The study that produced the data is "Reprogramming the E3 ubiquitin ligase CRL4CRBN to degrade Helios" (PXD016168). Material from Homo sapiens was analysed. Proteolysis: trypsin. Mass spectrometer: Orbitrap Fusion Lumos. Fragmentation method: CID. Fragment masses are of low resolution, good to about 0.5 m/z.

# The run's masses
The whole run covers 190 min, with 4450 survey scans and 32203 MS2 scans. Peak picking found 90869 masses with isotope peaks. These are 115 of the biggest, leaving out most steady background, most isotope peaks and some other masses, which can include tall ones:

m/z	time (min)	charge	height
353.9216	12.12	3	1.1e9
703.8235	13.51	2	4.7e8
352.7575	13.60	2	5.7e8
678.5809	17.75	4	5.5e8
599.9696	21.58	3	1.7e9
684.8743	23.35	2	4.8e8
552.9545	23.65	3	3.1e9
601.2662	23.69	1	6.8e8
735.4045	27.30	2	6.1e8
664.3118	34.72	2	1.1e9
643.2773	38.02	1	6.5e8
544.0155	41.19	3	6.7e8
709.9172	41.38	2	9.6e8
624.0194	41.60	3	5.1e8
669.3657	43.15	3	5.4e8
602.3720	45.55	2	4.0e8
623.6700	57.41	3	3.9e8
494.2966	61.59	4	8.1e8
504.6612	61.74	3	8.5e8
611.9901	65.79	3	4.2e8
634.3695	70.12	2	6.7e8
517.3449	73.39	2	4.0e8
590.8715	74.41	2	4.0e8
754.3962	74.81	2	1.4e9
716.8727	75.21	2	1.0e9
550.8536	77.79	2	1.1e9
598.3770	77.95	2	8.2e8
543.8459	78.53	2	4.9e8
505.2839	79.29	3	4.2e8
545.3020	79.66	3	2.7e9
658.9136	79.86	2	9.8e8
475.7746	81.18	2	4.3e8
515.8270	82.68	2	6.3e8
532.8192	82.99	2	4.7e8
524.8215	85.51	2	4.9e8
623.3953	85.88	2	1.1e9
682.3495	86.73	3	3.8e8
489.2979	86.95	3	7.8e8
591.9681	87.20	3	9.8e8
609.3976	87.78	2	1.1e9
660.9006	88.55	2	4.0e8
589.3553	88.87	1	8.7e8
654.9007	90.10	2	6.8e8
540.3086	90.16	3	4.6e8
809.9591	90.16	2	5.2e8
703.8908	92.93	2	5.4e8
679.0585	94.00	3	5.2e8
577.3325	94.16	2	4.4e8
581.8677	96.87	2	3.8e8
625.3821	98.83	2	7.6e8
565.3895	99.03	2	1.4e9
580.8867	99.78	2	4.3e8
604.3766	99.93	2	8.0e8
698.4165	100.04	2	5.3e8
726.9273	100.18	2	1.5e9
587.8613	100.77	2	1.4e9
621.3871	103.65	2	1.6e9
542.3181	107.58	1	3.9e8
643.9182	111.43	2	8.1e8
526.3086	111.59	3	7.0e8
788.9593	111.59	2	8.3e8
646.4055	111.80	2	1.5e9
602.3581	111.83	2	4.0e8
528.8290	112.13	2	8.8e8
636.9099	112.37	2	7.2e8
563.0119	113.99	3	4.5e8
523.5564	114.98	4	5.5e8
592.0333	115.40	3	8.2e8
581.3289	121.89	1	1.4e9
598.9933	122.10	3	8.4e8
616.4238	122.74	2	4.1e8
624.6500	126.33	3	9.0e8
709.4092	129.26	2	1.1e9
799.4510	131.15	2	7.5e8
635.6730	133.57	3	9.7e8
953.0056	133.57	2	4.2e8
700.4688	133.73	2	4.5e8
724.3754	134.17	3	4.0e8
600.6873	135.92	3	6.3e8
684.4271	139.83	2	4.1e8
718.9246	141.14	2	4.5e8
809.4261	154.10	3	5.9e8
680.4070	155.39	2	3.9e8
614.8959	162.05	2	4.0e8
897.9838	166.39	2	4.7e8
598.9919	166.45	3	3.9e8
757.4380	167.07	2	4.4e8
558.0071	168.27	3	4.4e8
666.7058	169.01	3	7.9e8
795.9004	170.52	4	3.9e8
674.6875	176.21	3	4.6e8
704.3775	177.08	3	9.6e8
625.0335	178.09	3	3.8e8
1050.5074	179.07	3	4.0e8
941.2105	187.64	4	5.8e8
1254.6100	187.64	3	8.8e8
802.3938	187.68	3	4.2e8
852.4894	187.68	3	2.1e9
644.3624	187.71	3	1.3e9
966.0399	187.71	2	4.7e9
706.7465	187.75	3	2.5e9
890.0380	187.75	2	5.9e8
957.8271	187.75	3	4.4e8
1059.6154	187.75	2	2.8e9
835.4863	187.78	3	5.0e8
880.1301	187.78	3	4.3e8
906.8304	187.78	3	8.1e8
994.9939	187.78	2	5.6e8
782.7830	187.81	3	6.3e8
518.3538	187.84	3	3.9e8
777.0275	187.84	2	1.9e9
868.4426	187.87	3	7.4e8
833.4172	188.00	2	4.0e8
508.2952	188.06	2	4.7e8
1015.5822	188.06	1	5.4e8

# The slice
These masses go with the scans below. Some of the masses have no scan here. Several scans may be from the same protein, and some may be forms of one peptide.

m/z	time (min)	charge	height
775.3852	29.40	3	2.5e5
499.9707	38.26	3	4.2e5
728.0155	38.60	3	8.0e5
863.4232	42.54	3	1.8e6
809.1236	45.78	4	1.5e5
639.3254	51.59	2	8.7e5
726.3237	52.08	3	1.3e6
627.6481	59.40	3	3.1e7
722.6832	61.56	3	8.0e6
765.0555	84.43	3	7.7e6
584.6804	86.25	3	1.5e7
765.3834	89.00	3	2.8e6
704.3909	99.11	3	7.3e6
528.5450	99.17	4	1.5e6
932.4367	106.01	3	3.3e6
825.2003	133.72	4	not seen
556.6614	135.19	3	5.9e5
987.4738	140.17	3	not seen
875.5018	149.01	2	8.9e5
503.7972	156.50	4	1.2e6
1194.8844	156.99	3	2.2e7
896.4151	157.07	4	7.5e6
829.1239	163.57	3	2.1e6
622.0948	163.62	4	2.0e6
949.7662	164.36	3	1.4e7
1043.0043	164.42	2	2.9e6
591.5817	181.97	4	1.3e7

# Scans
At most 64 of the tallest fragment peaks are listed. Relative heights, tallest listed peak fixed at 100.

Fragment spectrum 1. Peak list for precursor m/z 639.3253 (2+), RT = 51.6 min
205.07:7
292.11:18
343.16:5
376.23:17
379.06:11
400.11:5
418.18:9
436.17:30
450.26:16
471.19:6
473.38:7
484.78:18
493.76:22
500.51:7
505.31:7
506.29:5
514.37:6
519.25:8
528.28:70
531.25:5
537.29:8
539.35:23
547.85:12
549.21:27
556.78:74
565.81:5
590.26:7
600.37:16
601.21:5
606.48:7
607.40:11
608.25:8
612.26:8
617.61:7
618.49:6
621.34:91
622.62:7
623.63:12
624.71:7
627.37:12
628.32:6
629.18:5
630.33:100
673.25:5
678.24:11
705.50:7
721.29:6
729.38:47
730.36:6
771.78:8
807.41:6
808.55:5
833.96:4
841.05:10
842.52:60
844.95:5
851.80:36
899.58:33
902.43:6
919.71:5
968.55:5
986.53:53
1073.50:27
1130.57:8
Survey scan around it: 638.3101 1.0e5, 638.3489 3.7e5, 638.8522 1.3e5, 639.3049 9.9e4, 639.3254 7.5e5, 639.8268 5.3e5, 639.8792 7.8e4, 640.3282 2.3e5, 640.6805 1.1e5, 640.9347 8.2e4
Putative IDs:
1) [TMT6plex]-QLEELGSSGE, probability 0.99
Fragment matches: 205.07 -> y2 | 292.11 -> y3 | 379.06 -> y4 | 436.17 -> y5 | 549.21 -> y6 | 678.24 -> y7 | 807.41 -> y8 | 471.19 -> b2 | 600.37 -> b3 | 729.38 -> b4 | 842.52 -> b5 | 899.58 -> b6 | 986.53 -> b7 | 1073.50 -> b8 | 1130.57 -> b9 | 418.18 -> y5-H2O | 531.25 -> y6-H2O | 902.43 -> y9-H2O | 968.55 -> b7-H2O | 630.33 -> precursor-H2O 2+ | 601.21 -> b3 iso1 | 730.36 -> b4 iso1

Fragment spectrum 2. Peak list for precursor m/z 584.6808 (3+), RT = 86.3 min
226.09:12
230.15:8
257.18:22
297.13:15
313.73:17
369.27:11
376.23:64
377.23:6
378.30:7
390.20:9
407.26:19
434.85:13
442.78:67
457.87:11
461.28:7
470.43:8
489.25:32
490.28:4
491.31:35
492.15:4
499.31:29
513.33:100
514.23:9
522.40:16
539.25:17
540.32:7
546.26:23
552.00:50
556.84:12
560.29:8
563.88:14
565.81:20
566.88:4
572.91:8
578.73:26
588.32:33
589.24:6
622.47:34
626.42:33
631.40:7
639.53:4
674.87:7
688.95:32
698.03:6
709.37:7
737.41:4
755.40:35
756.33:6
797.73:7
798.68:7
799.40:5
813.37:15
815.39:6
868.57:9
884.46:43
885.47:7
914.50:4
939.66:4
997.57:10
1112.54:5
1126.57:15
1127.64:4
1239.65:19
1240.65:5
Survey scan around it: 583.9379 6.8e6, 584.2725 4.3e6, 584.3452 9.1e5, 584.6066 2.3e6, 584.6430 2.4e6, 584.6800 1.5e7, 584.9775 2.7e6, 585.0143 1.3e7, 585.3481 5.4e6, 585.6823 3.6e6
Putative IDs:
1) [TMT6plex]-C[Carbamidomethyl]VVPQAIELHK[TMT6plex], probability 0.99
Fragment matches: 376.23 -> y1 | 513.33 -> y2 | 257.18 -> y2 2+ | 626.42 -> y3 | 313.73 -> y3 2+ | 755.40 -> y4 | 378.30 -> y4 2+ | 868.57 -> y5 | 434.85 -> y5 2+ | 939.66 -> y6 | 470.43 -> y6 2+ | 390.20 -> b1 | 489.25 -> b2 | 588.32 -> b3 | 813.37 -> b5 | 407.26 -> b5 2+ | 884.46 -> b6 | 442.78 -> b6 2+ | 997.57 -> b7 | 499.31 -> b7 2+ | 1126.57 -> b8 | 563.88 -> b8 2+ | 1239.65 -> b9 | 688.95 -> b10 2+ | 737.41 -> y4-H2O | 560.29 -> a3 | 578.73 -> precursor-H2O 3+ | 377.23 -> y1 iso1 | 514.23 -> y2 iso1 | 589.24 -> b3 iso1 | 756.33 -> y4 iso1 | 885.47 -> b6 iso1 | 1127.64 -> b8 iso1 | 1240.65 -> b9 iso1

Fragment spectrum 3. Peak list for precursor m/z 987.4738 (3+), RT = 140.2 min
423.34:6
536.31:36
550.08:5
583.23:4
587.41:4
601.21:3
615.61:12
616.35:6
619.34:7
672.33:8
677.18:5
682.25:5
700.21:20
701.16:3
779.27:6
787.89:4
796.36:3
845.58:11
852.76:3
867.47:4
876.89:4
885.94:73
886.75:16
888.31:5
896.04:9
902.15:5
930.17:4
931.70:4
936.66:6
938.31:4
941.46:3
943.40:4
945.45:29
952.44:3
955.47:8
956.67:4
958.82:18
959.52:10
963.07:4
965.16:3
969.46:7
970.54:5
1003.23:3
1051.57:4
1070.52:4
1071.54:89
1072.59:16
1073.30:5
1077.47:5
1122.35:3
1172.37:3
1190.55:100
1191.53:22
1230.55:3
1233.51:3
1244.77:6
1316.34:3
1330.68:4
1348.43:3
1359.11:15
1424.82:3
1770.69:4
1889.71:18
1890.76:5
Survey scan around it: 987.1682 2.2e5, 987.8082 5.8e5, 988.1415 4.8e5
Putative IDs:
1) [TMT6plex]-EFNLDDNIPEDDSGVPT[Formyl]PEDAGK[TMT6plex], probability 0.40
2) something else, probability 0.60
Fragment matches: 619.34 -> y4 | 845.58 -> y6 | 423.34 -> y6 2+ | 1071.54 -> y8 | 536.31 -> y8 2+ | 1770.69 -> y15 | 885.94 -> y15 2+ | 1077.47 -> b7 | 1190.55 -> b8 | 867.47 -> b13 2+ | 896.04 -> b14 2+ | 1889.71 -> b15 | 876.89 -> y15-H2O 2+ | 945.45 -> b6-H2O or b15 2+ | 1072.59 -> y8 iso1 | 1191.53 -> b8 iso1 | 1890.76 -> b15 iso1

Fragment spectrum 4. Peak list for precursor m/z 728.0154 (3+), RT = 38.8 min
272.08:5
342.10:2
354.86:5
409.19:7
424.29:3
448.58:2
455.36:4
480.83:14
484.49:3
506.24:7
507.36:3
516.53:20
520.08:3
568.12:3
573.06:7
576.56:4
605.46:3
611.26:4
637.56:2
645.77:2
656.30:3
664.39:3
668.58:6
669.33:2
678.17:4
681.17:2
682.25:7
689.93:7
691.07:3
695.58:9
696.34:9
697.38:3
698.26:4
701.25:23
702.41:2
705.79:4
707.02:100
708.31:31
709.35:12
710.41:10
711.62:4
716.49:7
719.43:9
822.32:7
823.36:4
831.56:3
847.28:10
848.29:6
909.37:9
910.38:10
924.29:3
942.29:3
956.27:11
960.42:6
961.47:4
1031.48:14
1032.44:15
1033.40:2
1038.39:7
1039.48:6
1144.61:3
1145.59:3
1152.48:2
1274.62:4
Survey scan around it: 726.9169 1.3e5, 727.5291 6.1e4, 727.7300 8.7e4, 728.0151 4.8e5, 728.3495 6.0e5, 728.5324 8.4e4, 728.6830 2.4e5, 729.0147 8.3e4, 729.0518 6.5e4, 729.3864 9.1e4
Putative IDs:
1) [TMT6plex]-EM[Oxidation]PEDLALESNPSDHPR, probability 0.99
Fragment matches: 272.08 -> y2 | 409.19 -> y3 | 611.26 -> y5 | 708.31 -> y6 | 822.32 -> y7 | 909.37 -> y8 | 455.36 -> y8 2+ | 1038.39 -> y9 | 847.28 -> b5 | 960.42 -> b6 | 480.83 -> b6 2+ | 1031.48 -> b7 | 1144.61 -> b8 | 956.27 -> b15 2+ | 709.35 -> y6 iso1 | 823.36 -> y7 iso1 | 848.29 -> b5 iso1 | 961.47 -> b6 iso1

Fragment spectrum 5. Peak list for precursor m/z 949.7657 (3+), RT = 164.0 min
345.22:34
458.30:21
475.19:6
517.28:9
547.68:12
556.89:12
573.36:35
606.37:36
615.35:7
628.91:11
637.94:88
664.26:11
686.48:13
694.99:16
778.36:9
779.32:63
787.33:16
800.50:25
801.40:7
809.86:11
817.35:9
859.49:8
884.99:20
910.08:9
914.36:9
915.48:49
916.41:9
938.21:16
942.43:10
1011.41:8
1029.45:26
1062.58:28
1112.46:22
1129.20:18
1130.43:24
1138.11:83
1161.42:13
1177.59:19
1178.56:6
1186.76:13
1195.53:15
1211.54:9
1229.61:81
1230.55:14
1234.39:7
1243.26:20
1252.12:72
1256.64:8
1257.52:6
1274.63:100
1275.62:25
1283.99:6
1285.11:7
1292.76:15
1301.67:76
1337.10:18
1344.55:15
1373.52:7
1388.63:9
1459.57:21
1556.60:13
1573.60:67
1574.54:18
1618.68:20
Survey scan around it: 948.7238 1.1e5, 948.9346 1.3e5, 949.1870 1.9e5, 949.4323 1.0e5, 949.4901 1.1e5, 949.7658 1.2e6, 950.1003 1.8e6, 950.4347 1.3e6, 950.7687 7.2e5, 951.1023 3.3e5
Putative IDs:
1) [TMT6plex]-DGDFDYSTVDDNPDFDNLDIVAR, probability 0.99
Fragment matches: 458.30 -> y4 | 573.36 -> y5 | 686.48 -> y6 | 800.50 -> y7 | 915.48 -> y8 | 1062.58 -> y9 | 1177.59 -> y10 | 1274.63 -> y11 | 637.94 -> y11 2+ | 1388.63 -> y12 | 694.99 -> y12 2+ | 1618.68 -> y14 | 809.86 -> y14 2+ | 859.49 -> y15 2+ | 910.08 -> y16 2+ | 517.28 -> b3 | 664.26 -> b4 | 779.32 -> b5 | 942.43 -> b6 | 1029.45 -> b7 | 1130.43 -> b8 | 1229.61 -> b9 | 615.35 -> b9 2+ | 1344.55 -> b10 | 1459.57 -> b11 | 1573.60 -> b12 | 787.33 -> b12 2+ | 1138.11 -> b18 2+ | 1195.53 -> b19 2+ | 1301.67 -> b21 2+ | 1337.10 -> b22 2+ | 1256.64 -> y11-H2O | 628.91 -> y11-H2O 2+ | 1011.41 -> b7-H2O | 1112.46 -> b8-H2O | 1211.54 -> b9-H2O | 1556.60 -> b12-NH3 | 778.36 -> b12-H2O 2+ | 1129.20 -> b18-H2O 2+ | 1186.76 -> b19-H2O 2+ | 1292.76 -> b21-H2O 2+ | 914.36 -> a6 | 345.22 -> y3 or b1 | 1243.26 -> b20-H2O 2+ or y22-H2O 2+ | 1252.12 -> y22 2+ or b20 2+ | 801.40 -> y7 iso1 | 916.41 -> y8 iso1 | 1178.56 -> y10 iso1 | 1230.55 -> b9 iso1 | 1257.52 -> y11-H2O iso1 | 1275.62 -> y11 iso1 | 1574.54 -> b12 iso1

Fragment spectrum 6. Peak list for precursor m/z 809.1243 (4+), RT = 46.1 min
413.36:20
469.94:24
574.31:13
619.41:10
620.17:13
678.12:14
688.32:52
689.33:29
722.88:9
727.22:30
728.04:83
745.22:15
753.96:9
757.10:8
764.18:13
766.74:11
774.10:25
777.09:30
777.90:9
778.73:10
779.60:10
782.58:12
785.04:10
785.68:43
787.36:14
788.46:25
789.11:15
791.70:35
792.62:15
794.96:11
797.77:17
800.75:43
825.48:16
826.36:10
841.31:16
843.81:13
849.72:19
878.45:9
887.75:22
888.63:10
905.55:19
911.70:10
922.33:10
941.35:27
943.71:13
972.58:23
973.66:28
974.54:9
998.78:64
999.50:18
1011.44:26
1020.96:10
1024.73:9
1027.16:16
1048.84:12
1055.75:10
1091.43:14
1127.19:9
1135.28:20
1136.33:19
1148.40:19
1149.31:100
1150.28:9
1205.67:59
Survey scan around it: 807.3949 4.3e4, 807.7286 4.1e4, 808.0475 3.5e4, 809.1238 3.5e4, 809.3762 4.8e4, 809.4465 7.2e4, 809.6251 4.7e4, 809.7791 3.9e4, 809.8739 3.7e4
Putative IDs:
1) [TMT6plex]-SHSANDSEEFFREDDGGADLHNATNLR, probability 0.90
Fragment matches: 574.31 -> y5 | 688.32 -> y6 | 825.48 -> y7 | 469.94 -> y8 2+ | 1024.73 -> y18 2+ | 841.31 -> b6 | 998.78 -> b15 2+ | 1027.16 -> b16 2+ | 1055.75 -> b17 2+ | 728.04 -> b18 3+ | 1148.40 -> b19 2+ | 689.33 -> y6 iso1 | 826.36 -> y7 iso1

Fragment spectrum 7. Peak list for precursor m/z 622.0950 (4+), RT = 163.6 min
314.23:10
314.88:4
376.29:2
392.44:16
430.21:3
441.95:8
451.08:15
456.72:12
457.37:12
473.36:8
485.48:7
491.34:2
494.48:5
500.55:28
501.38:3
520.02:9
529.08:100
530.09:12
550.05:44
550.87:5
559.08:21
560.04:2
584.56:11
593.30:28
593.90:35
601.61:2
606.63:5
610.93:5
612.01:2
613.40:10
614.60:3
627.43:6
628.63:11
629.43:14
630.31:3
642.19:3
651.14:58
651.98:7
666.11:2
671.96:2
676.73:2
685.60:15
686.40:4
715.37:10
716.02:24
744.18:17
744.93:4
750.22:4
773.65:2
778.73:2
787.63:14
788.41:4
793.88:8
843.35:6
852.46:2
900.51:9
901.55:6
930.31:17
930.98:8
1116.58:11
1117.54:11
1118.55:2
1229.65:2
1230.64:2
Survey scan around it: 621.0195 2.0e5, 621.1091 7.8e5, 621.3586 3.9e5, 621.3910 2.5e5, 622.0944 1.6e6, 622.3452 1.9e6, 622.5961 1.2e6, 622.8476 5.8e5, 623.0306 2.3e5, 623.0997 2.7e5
Putative IDs:
1) [TMT6plex]-VLEDTLSELAEGSERPGPK[TMT6plex], probability 0.99
Fragment matches: 376.29 -> y1 | 473.36 -> y2 | 627.43 -> y4 | 314.23 -> y4 2+ | 392.44 -> y5 2+ | 456.72 -> y6 2+ | 529.08 -> y8 2+ | 593.30 -> y9 2+ | 628.63 -> y10 2+ | 685.60 -> y11 2+ | 750.22 -> y12 2+ | 1116.58 -> b8 | 559.08 -> b8 2+ | 1229.65 -> b9 | 651.14 -> b10 2+ | 715.37 -> b11 2+ | 744.18 -> b12 2+ | 787.63 -> b13 2+ | 930.31 -> b15 2+ | 500.55 -> y12 3+ or y7 2+ | 900.51 -> b6 or y15 2+

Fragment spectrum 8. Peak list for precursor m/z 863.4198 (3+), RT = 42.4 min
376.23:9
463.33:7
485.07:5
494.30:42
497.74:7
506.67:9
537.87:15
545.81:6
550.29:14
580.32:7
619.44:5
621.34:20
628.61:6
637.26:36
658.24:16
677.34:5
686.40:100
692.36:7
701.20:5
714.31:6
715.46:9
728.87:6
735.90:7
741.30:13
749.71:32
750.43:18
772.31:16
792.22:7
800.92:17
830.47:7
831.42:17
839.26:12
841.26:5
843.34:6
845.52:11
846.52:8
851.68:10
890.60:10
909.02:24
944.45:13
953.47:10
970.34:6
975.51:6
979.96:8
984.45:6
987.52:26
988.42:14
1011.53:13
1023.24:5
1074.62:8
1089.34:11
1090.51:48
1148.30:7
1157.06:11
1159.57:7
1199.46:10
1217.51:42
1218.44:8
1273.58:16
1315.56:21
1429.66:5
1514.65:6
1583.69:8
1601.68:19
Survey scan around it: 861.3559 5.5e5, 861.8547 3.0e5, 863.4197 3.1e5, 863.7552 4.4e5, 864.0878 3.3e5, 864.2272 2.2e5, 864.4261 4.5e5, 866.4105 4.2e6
Putative IDs:
1) DGEAQEAASETQPLSSPPTAASSK[TMT6plex], probability 0.99
Fragment matches: 376.23 -> y1 | 463.33 -> y2 | 550.29 -> y3 | 621.34 -> y4 | 692.36 -> y5 | 890.60 -> y7 | 987.52 -> y8 | 494.30 -> y8 2+ | 1074.62 -> y9 | 537.87 -> y9 2+ | 686.40 -> y12 2+ | 750.43 -> y13 2+ | 800.92 -> y14 2+ | 909.02 -> y16 2+ | 944.45 -> y17 2+ | 979.96 -> y18 2+ | 701.20 -> b7 | 772.31 -> b8 | 1089.34 -> b11 | 1217.51 -> b12 | 658.24 -> b13 2+ | 714.31 -> b14 2+ | 1514.65 -> b15 | 1601.68 -> b16 | 984.45 -> b20 2+ | 677.34 -> y12-H2O 2+ | 970.34 -> b10-H2O | 1199.46 -> b12-H2O | 1583.69 -> b16-H2O | 975.51 -> b20-H2O 2+ | 831.42 -> a9 | 1218.44 -> b12 iso1

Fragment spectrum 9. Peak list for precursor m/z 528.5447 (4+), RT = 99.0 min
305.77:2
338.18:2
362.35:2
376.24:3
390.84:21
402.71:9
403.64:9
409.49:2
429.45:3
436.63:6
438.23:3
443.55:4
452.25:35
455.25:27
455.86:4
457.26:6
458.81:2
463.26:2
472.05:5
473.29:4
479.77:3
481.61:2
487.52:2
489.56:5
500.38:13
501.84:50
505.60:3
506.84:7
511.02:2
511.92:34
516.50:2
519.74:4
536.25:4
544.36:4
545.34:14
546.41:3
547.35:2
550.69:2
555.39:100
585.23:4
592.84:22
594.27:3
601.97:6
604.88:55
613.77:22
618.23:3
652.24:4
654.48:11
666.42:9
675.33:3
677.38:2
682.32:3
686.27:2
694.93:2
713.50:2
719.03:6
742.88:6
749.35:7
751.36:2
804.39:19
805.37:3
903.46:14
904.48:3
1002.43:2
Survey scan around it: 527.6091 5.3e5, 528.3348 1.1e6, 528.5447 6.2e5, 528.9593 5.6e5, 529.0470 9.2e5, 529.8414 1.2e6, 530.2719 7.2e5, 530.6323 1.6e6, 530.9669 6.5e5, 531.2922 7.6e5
Putative IDs:
1) [TMT6plex]-EQGMEVVSIEGIHPK[TMT6plex], probability 0.99
Fragment matches: 376.24 -> y1 | 390.84 -> y5 2+ | 511.92 -> y7 2+ | 555.39 -> y8 2+ | 604.88 -> y9 2+ | 403.64 -> y9 3+ | 654.48 -> y10 2+ | 719.03 -> y11 2+ | 544.36 -> b3 | 675.33 -> b4 | 804.39 -> b5 | 402.71 -> b5 2+ | 903.46 -> b6 | 452.25 -> b6 2+ | 1002.43 -> b7 | 501.84 -> b7 2+ | 545.34 -> b8 2+ | 666.42 -> b10 2+ | 592.84 -> b9-H2O 2+ | 455.25 -> y2-H2O or y6 2+ | 805.37 -> b5 iso1 | 904.48 -> b6 iso1

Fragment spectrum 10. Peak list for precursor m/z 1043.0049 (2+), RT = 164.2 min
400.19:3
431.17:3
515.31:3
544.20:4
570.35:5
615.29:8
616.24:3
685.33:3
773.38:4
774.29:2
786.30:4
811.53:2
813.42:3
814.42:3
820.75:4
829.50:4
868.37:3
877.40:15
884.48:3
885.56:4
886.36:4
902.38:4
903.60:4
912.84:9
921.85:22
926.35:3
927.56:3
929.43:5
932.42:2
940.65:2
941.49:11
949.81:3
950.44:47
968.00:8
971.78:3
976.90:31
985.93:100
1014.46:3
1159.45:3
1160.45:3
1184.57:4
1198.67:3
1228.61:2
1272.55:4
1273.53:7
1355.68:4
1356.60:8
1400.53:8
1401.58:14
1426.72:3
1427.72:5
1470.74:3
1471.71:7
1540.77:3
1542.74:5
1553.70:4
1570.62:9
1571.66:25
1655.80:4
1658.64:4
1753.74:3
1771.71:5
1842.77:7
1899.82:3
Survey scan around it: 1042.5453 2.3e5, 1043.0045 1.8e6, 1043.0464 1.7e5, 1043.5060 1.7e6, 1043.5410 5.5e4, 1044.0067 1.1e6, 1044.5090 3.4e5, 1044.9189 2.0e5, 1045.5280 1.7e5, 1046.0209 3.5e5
Putative IDs:
1) DDAELAGTEEQLQGLSLAGAP, probability 0.90
Fragment matches: 515.31 -> y6 | 685.33 -> y8 | 813.42 -> y9 | 926.35 -> y10 | 1470.74 -> y15 | 431.17 -> b4 | 544.20 -> b5 | 615.29 -> b6 | 773.38 -> b8 | 902.38 -> b9 | 1159.45 -> b11 | 1272.55 -> b12 | 1400.53 -> b13 | 1570.62 -> b15 | 884.48 -> b9-H2O | 1553.70 -> b15-NH3 | 1753.74 -> b17-NH3 | 1542.74 -> a15 | 616.24 -> b6 iso1 | 774.29 -> b8 iso1

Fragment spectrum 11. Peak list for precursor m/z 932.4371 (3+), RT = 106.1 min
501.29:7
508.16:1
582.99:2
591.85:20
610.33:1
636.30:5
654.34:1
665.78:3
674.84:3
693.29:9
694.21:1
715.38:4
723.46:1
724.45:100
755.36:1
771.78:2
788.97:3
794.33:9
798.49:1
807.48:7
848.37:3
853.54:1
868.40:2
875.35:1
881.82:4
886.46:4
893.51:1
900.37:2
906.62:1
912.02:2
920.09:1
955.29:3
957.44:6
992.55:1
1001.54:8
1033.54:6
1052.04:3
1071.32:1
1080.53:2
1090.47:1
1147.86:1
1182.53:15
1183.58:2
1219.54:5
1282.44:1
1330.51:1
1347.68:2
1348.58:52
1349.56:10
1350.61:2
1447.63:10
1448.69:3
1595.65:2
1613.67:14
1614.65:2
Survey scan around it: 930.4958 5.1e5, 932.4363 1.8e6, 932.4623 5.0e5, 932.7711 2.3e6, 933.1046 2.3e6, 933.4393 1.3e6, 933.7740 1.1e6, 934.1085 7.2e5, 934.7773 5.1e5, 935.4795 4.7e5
Putative IDs:
1) [TMT6plex]-SPSPGSGSFGEEPPAPQYTGPFC[Carbamidomethyl]GR, probability 0.99
Fragment matches: 636.30 -> y5 | 693.29 -> y6 | 794.33 -> y7 | 957.44 -> y8 | 1182.53 -> y10 | 591.85 -> y10 2+ | 1447.63 -> y13 | 724.45 -> y13 2+ | 788.97 -> y14 2+ | 881.82 -> y16 2+ | 955.29 -> y17 2+ | 501.29 -> b3 | 886.46 -> b8 | 1033.54 -> b9 | 1219.54 -> b11 | 1348.58 -> b12 | 674.84 -> b12 2+ | 771.78 -> b14 2+ | 1613.67 -> b15 | 807.48 -> b15 2+ | 1001.54 -> b18 2+ | 1052.04 -> b19 2+ | 1080.53 -> b20 2+ | 665.78 -> b12-H2O 2+ | 694.21 -> y6 iso1 | 1183.58 -> y10 iso1 | 1349.56 -> b12 iso1 | 1448.69 -> y13 iso1 | 1614.65 -> b15 iso1

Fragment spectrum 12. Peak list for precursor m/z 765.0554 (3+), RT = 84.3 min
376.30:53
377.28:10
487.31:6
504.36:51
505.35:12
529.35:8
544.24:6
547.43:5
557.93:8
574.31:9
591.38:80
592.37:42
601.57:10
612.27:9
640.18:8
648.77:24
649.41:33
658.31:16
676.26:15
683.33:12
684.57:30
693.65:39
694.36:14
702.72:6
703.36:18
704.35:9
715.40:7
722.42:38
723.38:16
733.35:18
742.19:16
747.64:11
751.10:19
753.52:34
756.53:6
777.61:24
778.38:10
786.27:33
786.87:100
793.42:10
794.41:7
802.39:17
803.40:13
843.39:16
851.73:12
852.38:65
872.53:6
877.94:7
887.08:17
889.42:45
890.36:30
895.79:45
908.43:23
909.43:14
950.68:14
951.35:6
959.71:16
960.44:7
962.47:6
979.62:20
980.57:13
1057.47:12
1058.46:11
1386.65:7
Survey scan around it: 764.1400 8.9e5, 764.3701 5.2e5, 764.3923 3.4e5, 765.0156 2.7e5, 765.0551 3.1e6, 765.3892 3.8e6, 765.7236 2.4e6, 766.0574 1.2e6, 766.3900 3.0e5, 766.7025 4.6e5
Putative IDs:
1) [TMT6plex]-EANNGSSPAGSLADAMSQK[TMT6plex], probability 0.99
Fragment matches: 376.30 -> y1 | 504.36 -> y2 | 591.38 -> y3 | 722.42 -> y4 | 793.42 -> y5 | 908.43 -> y6 | 979.62 -> y7 | 703.36 -> y12 2+ | 544.24 -> b3 | 658.31 -> b4 | 715.40 -> b5 | 802.39 -> b6 | 889.42 -> b7 | 1057.47 -> b9 | 529.35 -> b9 2+ | 557.93 -> b10 2+ | 601.57 -> b11 2+ | 693.65 -> b13 2+ | 751.10 -> b14 2+ | 786.87 -> b15 2+ | 852.38 -> b16 2+ | 895.79 -> b17 2+ | 487.31 -> y2-NH3 | 574.31 -> y3-NH3 | 962.47 -> y7-NH3 | 1386.65 -> y12-H2O | 872.53 -> b7-NH3 | 684.57 -> b13-H2O 2+ | 777.61 -> b15-H2O 2+ | 950.68 -> b18-H2O 2+ | 959.71 -> b18 2+ or y18-NH3 2+ | 377.28 -> y1 iso1 | 505.35 -> y2 iso1 | 592.37 -> y3 iso1 | 723.38 -> y4 iso1 | 890.36 -> b7 iso1 | 909.43 -> y6 iso1 | 980.57 -> y7 iso1

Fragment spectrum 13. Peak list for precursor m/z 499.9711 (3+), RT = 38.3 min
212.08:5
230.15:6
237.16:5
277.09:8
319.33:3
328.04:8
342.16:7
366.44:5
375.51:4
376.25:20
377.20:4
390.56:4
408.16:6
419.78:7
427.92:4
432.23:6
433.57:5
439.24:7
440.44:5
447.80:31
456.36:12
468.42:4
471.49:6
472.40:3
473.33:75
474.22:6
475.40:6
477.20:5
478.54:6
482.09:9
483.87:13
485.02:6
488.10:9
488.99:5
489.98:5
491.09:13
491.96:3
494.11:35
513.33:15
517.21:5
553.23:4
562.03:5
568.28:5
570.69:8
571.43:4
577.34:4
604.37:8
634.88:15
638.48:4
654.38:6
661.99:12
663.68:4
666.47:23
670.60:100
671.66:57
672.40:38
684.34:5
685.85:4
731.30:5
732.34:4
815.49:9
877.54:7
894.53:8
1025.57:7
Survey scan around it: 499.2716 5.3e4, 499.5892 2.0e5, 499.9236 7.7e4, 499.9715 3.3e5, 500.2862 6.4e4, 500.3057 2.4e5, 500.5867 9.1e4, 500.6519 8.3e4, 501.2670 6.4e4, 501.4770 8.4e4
Putative IDs:
1) [TMT6plex]-SRPLPNMPK[TMT6plex], probability 0.99
Fragment matches: 376.25 -> y1 | 604.37 -> y3 | 815.49 -> y5 | 894.53 -> b6 | 447.80 -> b6 2+ | 877.54 -> b6-NH3 | 473.33 -> y2 or b2 | 513.33 -> y7 2+ or b7 2+ | 494.11 -> precursor-H2O 3+ | 377.20 -> y1 iso1

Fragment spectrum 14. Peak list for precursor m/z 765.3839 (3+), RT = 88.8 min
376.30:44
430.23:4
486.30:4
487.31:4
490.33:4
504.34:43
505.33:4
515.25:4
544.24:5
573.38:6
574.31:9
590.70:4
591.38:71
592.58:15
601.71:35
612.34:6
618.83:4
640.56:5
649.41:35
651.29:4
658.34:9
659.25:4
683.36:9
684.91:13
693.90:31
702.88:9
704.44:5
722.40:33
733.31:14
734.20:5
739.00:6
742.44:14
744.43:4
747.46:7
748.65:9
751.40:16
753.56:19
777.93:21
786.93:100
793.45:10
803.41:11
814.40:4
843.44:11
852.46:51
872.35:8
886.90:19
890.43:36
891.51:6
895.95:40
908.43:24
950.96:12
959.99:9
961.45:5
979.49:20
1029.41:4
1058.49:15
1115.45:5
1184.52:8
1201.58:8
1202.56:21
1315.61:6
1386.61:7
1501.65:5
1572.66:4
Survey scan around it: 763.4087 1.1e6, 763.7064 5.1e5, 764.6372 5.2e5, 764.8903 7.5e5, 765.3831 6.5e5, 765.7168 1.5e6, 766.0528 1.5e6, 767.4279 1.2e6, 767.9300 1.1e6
Against scan 12, this peptide measures about 0.99 Da heavier. Shared peaks include scan 12's y1, y2, y3, y4, y5, y6, y7 and y12 2+.
Putative IDs:
1) [TMT6plex]-EANN[Deamidated]GSSPAGSLADAMSQK[TMT6plex], probability 0.95
Fragment matches: 376.30 -> y1 | 504.34 -> y2 | 591.38 -> y3 | 722.40 -> y4 | 793.45 -> y5 | 908.43 -> y6 | 979.49 -> y7 | 490.33 -> y7 2+ | 618.83 -> y10 2+ | 702.88 -> y12 2+ | 430.23 -> b2 | 544.24 -> b3 | 803.41 -> b6 | 890.43 -> b7 | 1058.49 -> b9 | 1115.45 -> b10 | 1202.56 -> b11 | 601.71 -> b11 2+ | 1315.61 -> b12 | 658.34 -> b12 2+ | 1386.61 -> b13 | 693.90 -> b13 2+ | 1501.65 -> b14 | 751.40 -> b14 2+ | 1572.66 -> b15 | 786.93 -> b15 2+ | 852.46 -> b16 2+ | 895.95 -> b17 2+ | 486.30 -> y2-H2O | 487.31 -> y2-NH3 | 573.38 -> y3-H2O | 574.31 -> y3-NH3 | 704.44 -> y4-H2O | 961.45 -> y7-H2O | 872.35 -> b7-H2O | 1184.52 -> b11-H2O | 649.41 -> b12-H2O 2+ | 684.91 -> b13-H2O 2+ | 742.44 -> b14-H2O 2+ | 777.93 -> b15-H2O 2+ | 843.44 -> b16-H2O 2+ | 886.90 -> b17-H2O 2+ | 950.96 -> b18-H2O 2+ | 505.33 -> y2 iso1

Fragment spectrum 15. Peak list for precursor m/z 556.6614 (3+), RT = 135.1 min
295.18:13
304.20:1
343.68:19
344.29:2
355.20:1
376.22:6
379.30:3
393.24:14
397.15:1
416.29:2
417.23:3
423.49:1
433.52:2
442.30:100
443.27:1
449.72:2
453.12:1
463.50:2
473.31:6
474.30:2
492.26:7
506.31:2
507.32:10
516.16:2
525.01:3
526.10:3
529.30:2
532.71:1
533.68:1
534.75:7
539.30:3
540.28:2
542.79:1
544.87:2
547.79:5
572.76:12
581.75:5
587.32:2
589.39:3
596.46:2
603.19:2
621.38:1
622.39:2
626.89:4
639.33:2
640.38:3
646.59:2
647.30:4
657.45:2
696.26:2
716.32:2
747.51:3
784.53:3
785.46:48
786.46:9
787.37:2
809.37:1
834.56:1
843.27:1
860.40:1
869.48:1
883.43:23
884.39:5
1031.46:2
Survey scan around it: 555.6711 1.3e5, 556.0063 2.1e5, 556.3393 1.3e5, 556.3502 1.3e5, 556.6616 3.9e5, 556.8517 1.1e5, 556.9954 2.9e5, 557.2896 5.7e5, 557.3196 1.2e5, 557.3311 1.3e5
Putative IDs:
1) [TMT6plex]-VYPPVPEQLQLR, probability 0.99
Fragment matches: 416.29 -> y3 | 883.43 -> y7 | 442.30 -> y7 2+ | 492.26 -> b2 | 589.39 -> b3 | 295.18 -> b3 2+ | 343.68 -> b4 2+ | 785.46 -> b5 | 626.89 -> b9 2+ | 747.51 -> b11 2+ | 640.38 -> y5-NH3 | 884.39 -> y7 iso1

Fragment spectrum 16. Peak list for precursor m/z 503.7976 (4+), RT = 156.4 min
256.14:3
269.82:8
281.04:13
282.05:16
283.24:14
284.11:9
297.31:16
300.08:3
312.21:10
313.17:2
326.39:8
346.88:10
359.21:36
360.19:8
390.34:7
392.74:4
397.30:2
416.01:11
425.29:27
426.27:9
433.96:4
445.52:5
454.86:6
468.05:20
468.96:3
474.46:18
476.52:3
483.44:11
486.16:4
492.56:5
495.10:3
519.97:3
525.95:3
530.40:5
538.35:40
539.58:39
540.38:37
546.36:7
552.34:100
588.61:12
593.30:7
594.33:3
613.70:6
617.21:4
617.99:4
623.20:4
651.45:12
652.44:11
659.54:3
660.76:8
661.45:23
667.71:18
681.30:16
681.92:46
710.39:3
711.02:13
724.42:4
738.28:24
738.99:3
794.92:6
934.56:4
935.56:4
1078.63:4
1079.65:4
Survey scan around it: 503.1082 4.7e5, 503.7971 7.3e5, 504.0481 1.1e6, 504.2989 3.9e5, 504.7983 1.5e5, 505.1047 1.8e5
Putative IDs:
1) [TMT6plex]-EPHVSSVLPWIILHR, probability 0.99
Fragment matches: 312.21 -> y2 | 425.29 -> y3 | 538.35 -> y4 | 269.82 -> y4 2+ | 651.45 -> y5 | 934.56 -> y7 | 468.05 -> y7 2+ | 710.39 -> y12 2+ | 552.34 -> y14 3+ | 359.21 -> b1 | 593.30 -> b3 | 297.31 -> b3 2+ | 346.88 -> b4 2+ | 390.34 -> b5 2+ | 483.44 -> b7 2+ | 1078.63 -> b8 | 588.61 -> b9 2+ | 681.30 -> b10 2+ | 738.28 -> b11 2+ | 474.46 -> b7-H2O 2+ | 360.19 -> b1 iso1 | 426.27 -> y3 iso1 | 594.33 -> b3 iso1

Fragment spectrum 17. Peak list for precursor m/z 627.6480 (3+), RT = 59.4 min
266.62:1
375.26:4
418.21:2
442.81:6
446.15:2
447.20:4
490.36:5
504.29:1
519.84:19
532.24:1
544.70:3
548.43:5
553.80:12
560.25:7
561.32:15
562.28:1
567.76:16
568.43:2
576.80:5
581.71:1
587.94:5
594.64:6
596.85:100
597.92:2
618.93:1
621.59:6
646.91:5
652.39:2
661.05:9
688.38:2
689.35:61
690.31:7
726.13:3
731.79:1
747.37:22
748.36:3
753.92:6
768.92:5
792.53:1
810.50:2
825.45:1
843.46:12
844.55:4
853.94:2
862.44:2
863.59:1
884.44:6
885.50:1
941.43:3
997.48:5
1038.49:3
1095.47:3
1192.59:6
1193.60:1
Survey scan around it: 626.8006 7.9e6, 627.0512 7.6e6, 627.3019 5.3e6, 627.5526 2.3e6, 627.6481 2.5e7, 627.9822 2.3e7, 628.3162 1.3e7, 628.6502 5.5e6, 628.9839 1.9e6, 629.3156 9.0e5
Putative IDs:
1) [TMT6plex]-GC[Carbamidomethyl]IEPGPGHWGELSR, probability 0.99
Fragment matches: 375.26 -> y3 | 504.29 -> y4 | 561.32 -> y5 | 747.37 -> y6 | 884.44 -> y7 | 442.81 -> y7 2+ | 941.43 -> y8 | 1038.49 -> y9 | 519.84 -> y9 2+ | 1095.47 -> y10 | 548.43 -> y10 2+ | 1192.59 -> y11 | 596.85 -> y11 2+ | 447.20 -> b2 | 560.25 -> b3 | 843.46 -> b6 | 997.48 -> b8 | 567.76 -> b9 2+ | 661.05 -> b10 2+ | 753.92 -> b12 2+ | 810.50 -> b13 2+ | 853.94 -> b14 2+ | 490.36 -> b8-H2O 2+ | 689.35 -> b4 or b11 2+ | 562.28 -> y5 iso1 | 748.36 -> y6 iso1 | 844.55 -> b6 iso1 | 885.50 -> y7 iso1 | 1193.60 -> y11 iso1

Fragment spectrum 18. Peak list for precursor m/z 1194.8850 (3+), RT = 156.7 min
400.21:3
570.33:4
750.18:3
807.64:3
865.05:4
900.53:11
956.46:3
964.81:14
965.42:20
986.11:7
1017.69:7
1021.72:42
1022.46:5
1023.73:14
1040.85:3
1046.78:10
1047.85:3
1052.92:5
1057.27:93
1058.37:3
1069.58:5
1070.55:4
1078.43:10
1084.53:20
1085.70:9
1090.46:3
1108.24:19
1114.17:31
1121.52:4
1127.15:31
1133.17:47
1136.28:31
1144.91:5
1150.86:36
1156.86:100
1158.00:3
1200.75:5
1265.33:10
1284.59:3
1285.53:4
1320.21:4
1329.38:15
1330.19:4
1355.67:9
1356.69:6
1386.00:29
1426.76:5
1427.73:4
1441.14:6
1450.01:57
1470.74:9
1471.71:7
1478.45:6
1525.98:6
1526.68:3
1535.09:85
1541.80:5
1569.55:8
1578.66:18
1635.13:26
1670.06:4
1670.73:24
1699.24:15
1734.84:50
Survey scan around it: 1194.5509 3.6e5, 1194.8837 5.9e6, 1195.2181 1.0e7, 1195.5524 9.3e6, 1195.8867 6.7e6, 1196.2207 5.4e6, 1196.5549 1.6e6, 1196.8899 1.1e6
Putative IDs:
1) [TMT6plex]-DSGC[Carbamidomethyl]FEGSESGRDDAELAGTEEQLQGLSLAGAP, probability 0.99
Fragment matches: 1470.74 -> y15 | 1541.80 -> y16 | 1069.58 -> b8 | 1285.53 -> b10 | 865.05 -> b14 2+ | 900.53 -> b15 2+ | 964.81 -> b16 2+ | 1021.72 -> b17 2+ | 1057.27 -> b18 2+ | 1136.28 -> b20 2+ | 1200.75 -> b21 2+ | 1265.33 -> b22 2+ | 1386.00 -> b24 2+ | 1450.01 -> b25 2+ | 1478.45 -> b26 2+ | 1535.09 -> b27 2+ | 1578.66 -> b28 2+ | 1635.13 -> b29 2+ | 1670.73 -> b30 2+ | 1699.24 -> b31 2+ | 1127.15 -> b20-H2O 2+ | 1320.21 -> b23-H2O 2+ | 1329.38 -> b23 2+ or y27 2+ | 1569.55 -> b28-H2O 2+ or b28-NH3 2+ | 1070.55 -> b8 iso1 | 1471.71 -> y15 iso1

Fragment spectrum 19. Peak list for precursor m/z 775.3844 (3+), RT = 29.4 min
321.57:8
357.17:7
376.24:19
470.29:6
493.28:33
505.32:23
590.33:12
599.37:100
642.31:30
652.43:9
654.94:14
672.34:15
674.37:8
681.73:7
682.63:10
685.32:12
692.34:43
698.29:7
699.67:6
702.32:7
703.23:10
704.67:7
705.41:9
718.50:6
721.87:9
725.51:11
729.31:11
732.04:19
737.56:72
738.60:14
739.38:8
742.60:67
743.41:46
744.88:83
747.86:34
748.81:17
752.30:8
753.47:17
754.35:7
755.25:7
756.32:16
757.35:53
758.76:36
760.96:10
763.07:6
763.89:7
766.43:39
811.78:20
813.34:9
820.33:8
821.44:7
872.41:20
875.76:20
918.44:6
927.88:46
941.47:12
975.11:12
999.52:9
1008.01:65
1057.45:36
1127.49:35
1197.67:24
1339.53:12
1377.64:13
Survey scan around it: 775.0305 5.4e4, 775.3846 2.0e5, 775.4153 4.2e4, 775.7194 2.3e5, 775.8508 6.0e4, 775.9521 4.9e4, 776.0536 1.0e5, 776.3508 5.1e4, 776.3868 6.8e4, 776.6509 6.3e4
Putative IDs:
1) LPVC[Carbamidomethyl]SQQQGEPDLTEHEK[TMT6plex], probability 0.99
Fragment matches: 376.24 -> y1 | 505.32 -> y2 | 642.31 -> y3 | 321.57 -> y3 2+ | 872.41 -> y5 | 493.28 -> y6 2+ | 1197.67 -> y8 | 599.37 -> y8 2+ | 692.34 -> y10 2+ | 756.32 -> y11 2+ | 820.33 -> y12 2+ | 927.88 -> y14 2+ | 1008.01 -> y15 2+ | 672.34 -> y15 3+ | 1057.45 -> y16 2+ | 705.41 -> y16 3+ | 470.29 -> b4 | 685.32 -> b6 | 813.34 -> b7 | 941.47 -> b8 | 1127.49 -> b10 | 1339.53 -> b12 | 975.11 -> b17 2+ | 753.47 -> y4-H2O | 654.94 -> y9-H2O 2+ | 590.33 -> y13 3+ or y8-H2O 2+

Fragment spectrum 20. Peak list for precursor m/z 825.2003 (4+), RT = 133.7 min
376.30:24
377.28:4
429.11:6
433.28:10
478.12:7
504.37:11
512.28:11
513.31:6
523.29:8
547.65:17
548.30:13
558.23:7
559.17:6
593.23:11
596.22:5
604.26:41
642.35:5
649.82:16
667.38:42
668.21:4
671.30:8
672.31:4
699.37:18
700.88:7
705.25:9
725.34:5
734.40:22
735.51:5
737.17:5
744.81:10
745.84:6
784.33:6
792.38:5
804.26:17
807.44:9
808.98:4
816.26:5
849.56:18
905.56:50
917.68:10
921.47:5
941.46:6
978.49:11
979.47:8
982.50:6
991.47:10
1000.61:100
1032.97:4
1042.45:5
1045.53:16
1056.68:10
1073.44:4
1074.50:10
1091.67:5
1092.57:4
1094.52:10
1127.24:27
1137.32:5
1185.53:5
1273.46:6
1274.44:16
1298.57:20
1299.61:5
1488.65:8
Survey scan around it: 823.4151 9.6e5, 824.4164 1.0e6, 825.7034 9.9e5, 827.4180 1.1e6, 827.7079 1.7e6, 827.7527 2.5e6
Putative IDs:
1) [TMT6plex]-PAAETPASAC[Carbamidomethyl]IPGK[TMT6plex]PSASTPTLWDGK[TMT6plex], probability 0.90
Fragment matches: 376.30 -> y1 | 433.28 -> y2 | 548.30 -> y3 | 734.40 -> y4 | 1045.53 -> y7 | 523.29 -> y7 2+ | 1488.65 -> y12 | 744.81 -> y12 2+ | 1000.61 -> y15 2+ | 667.38 -> y15 3+ | 705.25 -> y16 3+ | 1137.32 -> y17 2+ | 699.37 -> b5 | 1185.53 -> b10 | 593.23 -> b10 2+ | 1298.57 -> b11 | 649.82 -> b11 2+ | 905.56 -> b14 2+ | 1032.97 -> b17 2+ | 1127.24 -> b19 2+ | 991.47 -> y25 3+ or y15-H2O 2+ | 377.28 -> y1 iso1 | 735.51 -> y4 iso1 | 1299.61 -> b11 iso1

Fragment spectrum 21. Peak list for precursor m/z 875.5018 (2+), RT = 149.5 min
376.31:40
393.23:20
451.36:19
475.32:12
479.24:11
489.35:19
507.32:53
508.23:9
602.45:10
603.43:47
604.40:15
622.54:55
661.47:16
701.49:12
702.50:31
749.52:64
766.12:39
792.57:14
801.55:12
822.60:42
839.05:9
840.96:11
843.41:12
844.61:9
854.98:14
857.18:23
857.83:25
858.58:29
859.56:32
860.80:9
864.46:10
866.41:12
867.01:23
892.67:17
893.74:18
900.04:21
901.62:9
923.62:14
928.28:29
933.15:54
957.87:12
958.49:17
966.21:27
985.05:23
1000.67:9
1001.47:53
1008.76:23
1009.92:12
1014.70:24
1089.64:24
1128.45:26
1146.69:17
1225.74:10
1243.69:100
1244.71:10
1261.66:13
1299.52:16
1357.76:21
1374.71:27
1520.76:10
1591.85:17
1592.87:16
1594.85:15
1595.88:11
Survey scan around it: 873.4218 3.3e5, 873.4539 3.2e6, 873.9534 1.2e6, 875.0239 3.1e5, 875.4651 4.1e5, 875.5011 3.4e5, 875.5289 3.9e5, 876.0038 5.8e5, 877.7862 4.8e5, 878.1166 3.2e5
Putative IDs:
1) [TMT6plex]-YNPGPQDFLLK[TMT6plex], probability 0.99
Fragment matches: 376.31 -> y1 | 489.35 -> y2 | 602.45 -> y3 | 749.52 -> y4 | 864.46 -> y5 | 1089.64 -> y7 | 1146.69 -> y8 | 1243.69 -> y9 | 622.54 -> y9 2+ | 1357.76 -> y10 | 393.23 -> b1 | 507.32 -> b2 | 661.47 -> b4 | 1001.47 -> b7 | 1261.66 -> b9 | 1374.71 -> b10 | 1225.74 -> y9-H2O | 479.24 -> a2 | 866.41 -> precursor-H2O 2+ | 508.23 -> b2 iso1 | 1244.71 -> y9 iso1

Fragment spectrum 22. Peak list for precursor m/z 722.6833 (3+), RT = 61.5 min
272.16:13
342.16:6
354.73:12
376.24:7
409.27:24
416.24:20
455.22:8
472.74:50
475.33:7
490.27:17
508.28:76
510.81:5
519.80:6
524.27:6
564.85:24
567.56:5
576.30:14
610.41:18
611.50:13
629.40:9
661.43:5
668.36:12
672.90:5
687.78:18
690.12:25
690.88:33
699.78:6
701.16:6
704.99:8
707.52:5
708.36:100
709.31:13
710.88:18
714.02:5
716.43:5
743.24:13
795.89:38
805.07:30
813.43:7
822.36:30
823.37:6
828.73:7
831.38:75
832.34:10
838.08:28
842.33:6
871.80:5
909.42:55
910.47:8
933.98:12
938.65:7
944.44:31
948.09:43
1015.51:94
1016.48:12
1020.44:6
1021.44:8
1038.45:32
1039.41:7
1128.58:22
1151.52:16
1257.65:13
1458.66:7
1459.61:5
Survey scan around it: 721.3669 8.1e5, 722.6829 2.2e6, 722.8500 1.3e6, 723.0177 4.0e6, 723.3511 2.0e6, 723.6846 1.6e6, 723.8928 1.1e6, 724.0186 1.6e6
Compared with scan 4, this peptide measures about 16.00 Da lighter. Shared peaks include scan 4's y2, y3, y6, y7, y8, y8 2+ and y9. Moved by the same mass, divided by the ion's charge: scan 4's b5 to 831.38, b6 to 944.44, b6 2+ to 472.74, b7 to 1015.51, b8 to 1128.58.
Putative IDs:
1) [TMT6plex]-EMPEDLALESNPSDHPR, probability 0.99
Fragment matches: 272.16 -> y2 | 409.27 -> y3 | 524.27 -> y4 | 708.36 -> y6 | 354.73 -> y6 2+ | 822.36 -> y7 | 909.42 -> y8 | 455.22 -> y8 2+ | 1038.45 -> y9 | 519.80 -> y9 2+ | 1151.52 -> y10 | 576.30 -> y10 2+ | 668.36 -> y12 2+ | 490.27 -> b2 | 716.43 -> b4 | 831.38 -> b5 | 416.24 -> b5 2+ | 944.44 -> b6 | 472.74 -> b6 2+ | 1015.51 -> b7 | 508.28 -> b7 2+ | 1128.58 -> b8 | 564.85 -> b8 2+ | 1257.65 -> b9 | 629.40 -> b9 2+ | 672.90 -> b10 2+ | 1458.66 -> b11 | 948.09 -> b15 2+ | 1020.44 -> y9-H2O | 1021.44 -> y9-NH3 | 510.81 -> y9-H2O 2+ | 709.31 -> y6 iso1 | 823.37 -> y7 iso1 | 832.34 -> b5 iso1 | 910.47 -> y8 iso1 | 1016.48 -> b7 iso1 | 1039.41 -> y9 iso1 | 1459.61 -> b11 iso1

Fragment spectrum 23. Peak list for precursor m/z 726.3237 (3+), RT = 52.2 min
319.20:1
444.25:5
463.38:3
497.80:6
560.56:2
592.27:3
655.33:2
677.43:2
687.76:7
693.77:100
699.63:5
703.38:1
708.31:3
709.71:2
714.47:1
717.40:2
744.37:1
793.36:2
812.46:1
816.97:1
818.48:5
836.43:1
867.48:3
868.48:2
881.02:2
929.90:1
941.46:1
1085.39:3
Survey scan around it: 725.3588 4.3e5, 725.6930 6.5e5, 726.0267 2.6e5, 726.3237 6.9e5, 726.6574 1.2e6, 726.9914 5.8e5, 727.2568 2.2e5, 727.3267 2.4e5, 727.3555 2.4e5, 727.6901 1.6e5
Putative IDs:
1) [TMT6plex]-VDIPRDS[Phospho]GC[Carbamidomethyl]FEGSESGR, probability 0.90
Fragment matches: 319.20 -> y3 | 592.27 -> y6 | 1085.39 -> y10 | 867.48 -> y15 2+ | 444.25 -> b2 | 463.38 -> b6 2+ | 793.36 -> b11 2+ | 818.48 -> y15-H3PO4 2+ | 497.80 -> b7-H3PO4 2+ | 881.02 -> b14-H3PO4 2+ | 693.77 -> precursor-H3PO4 3+

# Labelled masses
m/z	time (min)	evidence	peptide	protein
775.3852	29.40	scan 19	LPVC[Carbamidomethyl]SQQQGEPDLTEHEK[TMT6plex]	CCDC97
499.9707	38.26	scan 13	[TMT6plex]-SRPLPNMPK[TMT6plex]	CABIN1
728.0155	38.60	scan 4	[TMT6plex]-EM[Oxidation]PEDLALESNPSDHPR	CCNYL1
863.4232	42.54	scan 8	DGEAQEAASETQPLSSPPTAASSK[TMT6plex]	CABIN1
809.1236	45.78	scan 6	[TMT6plex]-SHSANDSEEFFREDDGGADLHNATNLR	KIAA0930
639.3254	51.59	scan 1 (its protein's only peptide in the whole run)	[TMT6plex]-QLEELGSSGE	CEP83 (rests on one peptide)
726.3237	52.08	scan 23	[TMT6plex]-VDIPRDS[Phospho]GC[Carbamidomethyl]FEGSESGR	SASH3
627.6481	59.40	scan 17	[TMT6plex]-GC[Carbamidomethyl]IEPGPGHWGELSR	CCDC97
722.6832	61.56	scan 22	[TMT6plex]-EMPEDLALESNPSDHPR	CCNYL1
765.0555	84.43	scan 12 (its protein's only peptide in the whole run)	[TMT6plex]-EANNGSSPAGSLADAMSQK[TMT6plex]	STAT5B (rests on one peptide)
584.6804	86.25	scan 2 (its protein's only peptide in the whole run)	[TMT6plex]-C[Carbamidomethyl]VVPQAIELHK[TMT6plex]	SERGEF (rests on one peptide)
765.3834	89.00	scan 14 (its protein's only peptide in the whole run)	[TMT6plex]-EANN[Deamidated]GSSPAGSLADAMSQK[TMT6plex]	STAT5B (rests on one peptide)
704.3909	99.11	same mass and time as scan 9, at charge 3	[TMT6plex]-EQGMEVVSIEGIHPK[TMT6plex]	KEAP1
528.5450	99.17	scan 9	[TMT6plex]-EQGMEVVSIEGIHPK[TMT6plex]	KEAP1
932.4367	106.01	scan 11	[TMT6plex]-SPSPGSGSFGEEPPAPQYTGPFC[Carbamidomethyl]GR	SASH3
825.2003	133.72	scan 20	[TMT6plex]-PAAETPASAC[Carbamidomethyl]IPGK[TMT6plex]PSASTPTLWDGK[TMT6plex]	CABIN1
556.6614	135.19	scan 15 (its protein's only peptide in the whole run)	[TMT6plex]-VYPPVPEQLQLR	ZSWIM8 (rests on one peptide)
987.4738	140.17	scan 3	[TMT6plex]-EFNLDDNIPEDDSGVPT[Formyl]PEDAGK[TMT6plex] (only a guess)	SASH3, if the peptide is right
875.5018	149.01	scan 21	[TMT6plex]-YNPGPQDFLLK[TMT6plex]	ERCC4
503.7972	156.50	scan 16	[TMT6plex]-EPHVSSVLPWIILHR	CABIN1
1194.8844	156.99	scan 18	[TMT6plex]-DSGC[Carbamidomethyl]FEGSESGRDDAELAGTEEQLQGLSLAGAP	SASH3
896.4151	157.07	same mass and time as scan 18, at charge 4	[TMT6plex]-DSGC[Carbamidomethyl]FEGSESGRDDAELAGTEEQLQGLSLAGAP	SASH3
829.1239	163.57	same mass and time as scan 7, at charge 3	[TMT6plex]-VLEDTLSELAEGSERPGPK[TMT6plex]	CABIN1
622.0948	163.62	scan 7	[TMT6plex]-VLEDTLSELAEGSERPGPK[TMT6plex]	CABIN1
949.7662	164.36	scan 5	[TMT6plex]-DGDFDYSTVDDNPDFDNLDIVAR	CCDC97
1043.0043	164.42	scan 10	DDAELAGTEEQLQGLSLAGAP	SASH3
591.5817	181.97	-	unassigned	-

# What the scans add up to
- Scans 5, 17 and 19: 3 peptides of Coiled-coil domain-containing protein 97 (CCDC97, Q96F63). These scans cover residues 16-30, 75-92 and 298-320 of its 343 residues.
- Scans 7, 8, 13, 16 and 20: 5 peptides of Calcineurin-binding protein cabin-1 (CABIN1, Q9Y6J0). These scans cover residues 839-853, 1456-1481, 1659-1677, 2079-2102 and 2126-2134 of its 2220 residues.
- Scans 10, 11, 18 and 23: 4 peptides of SAM and SH3 domain-containing protein 3 (SASH3, O75995). These scans cover residues 153-177 and 343-380 of its 380 residues. Scan 3 may belong here too.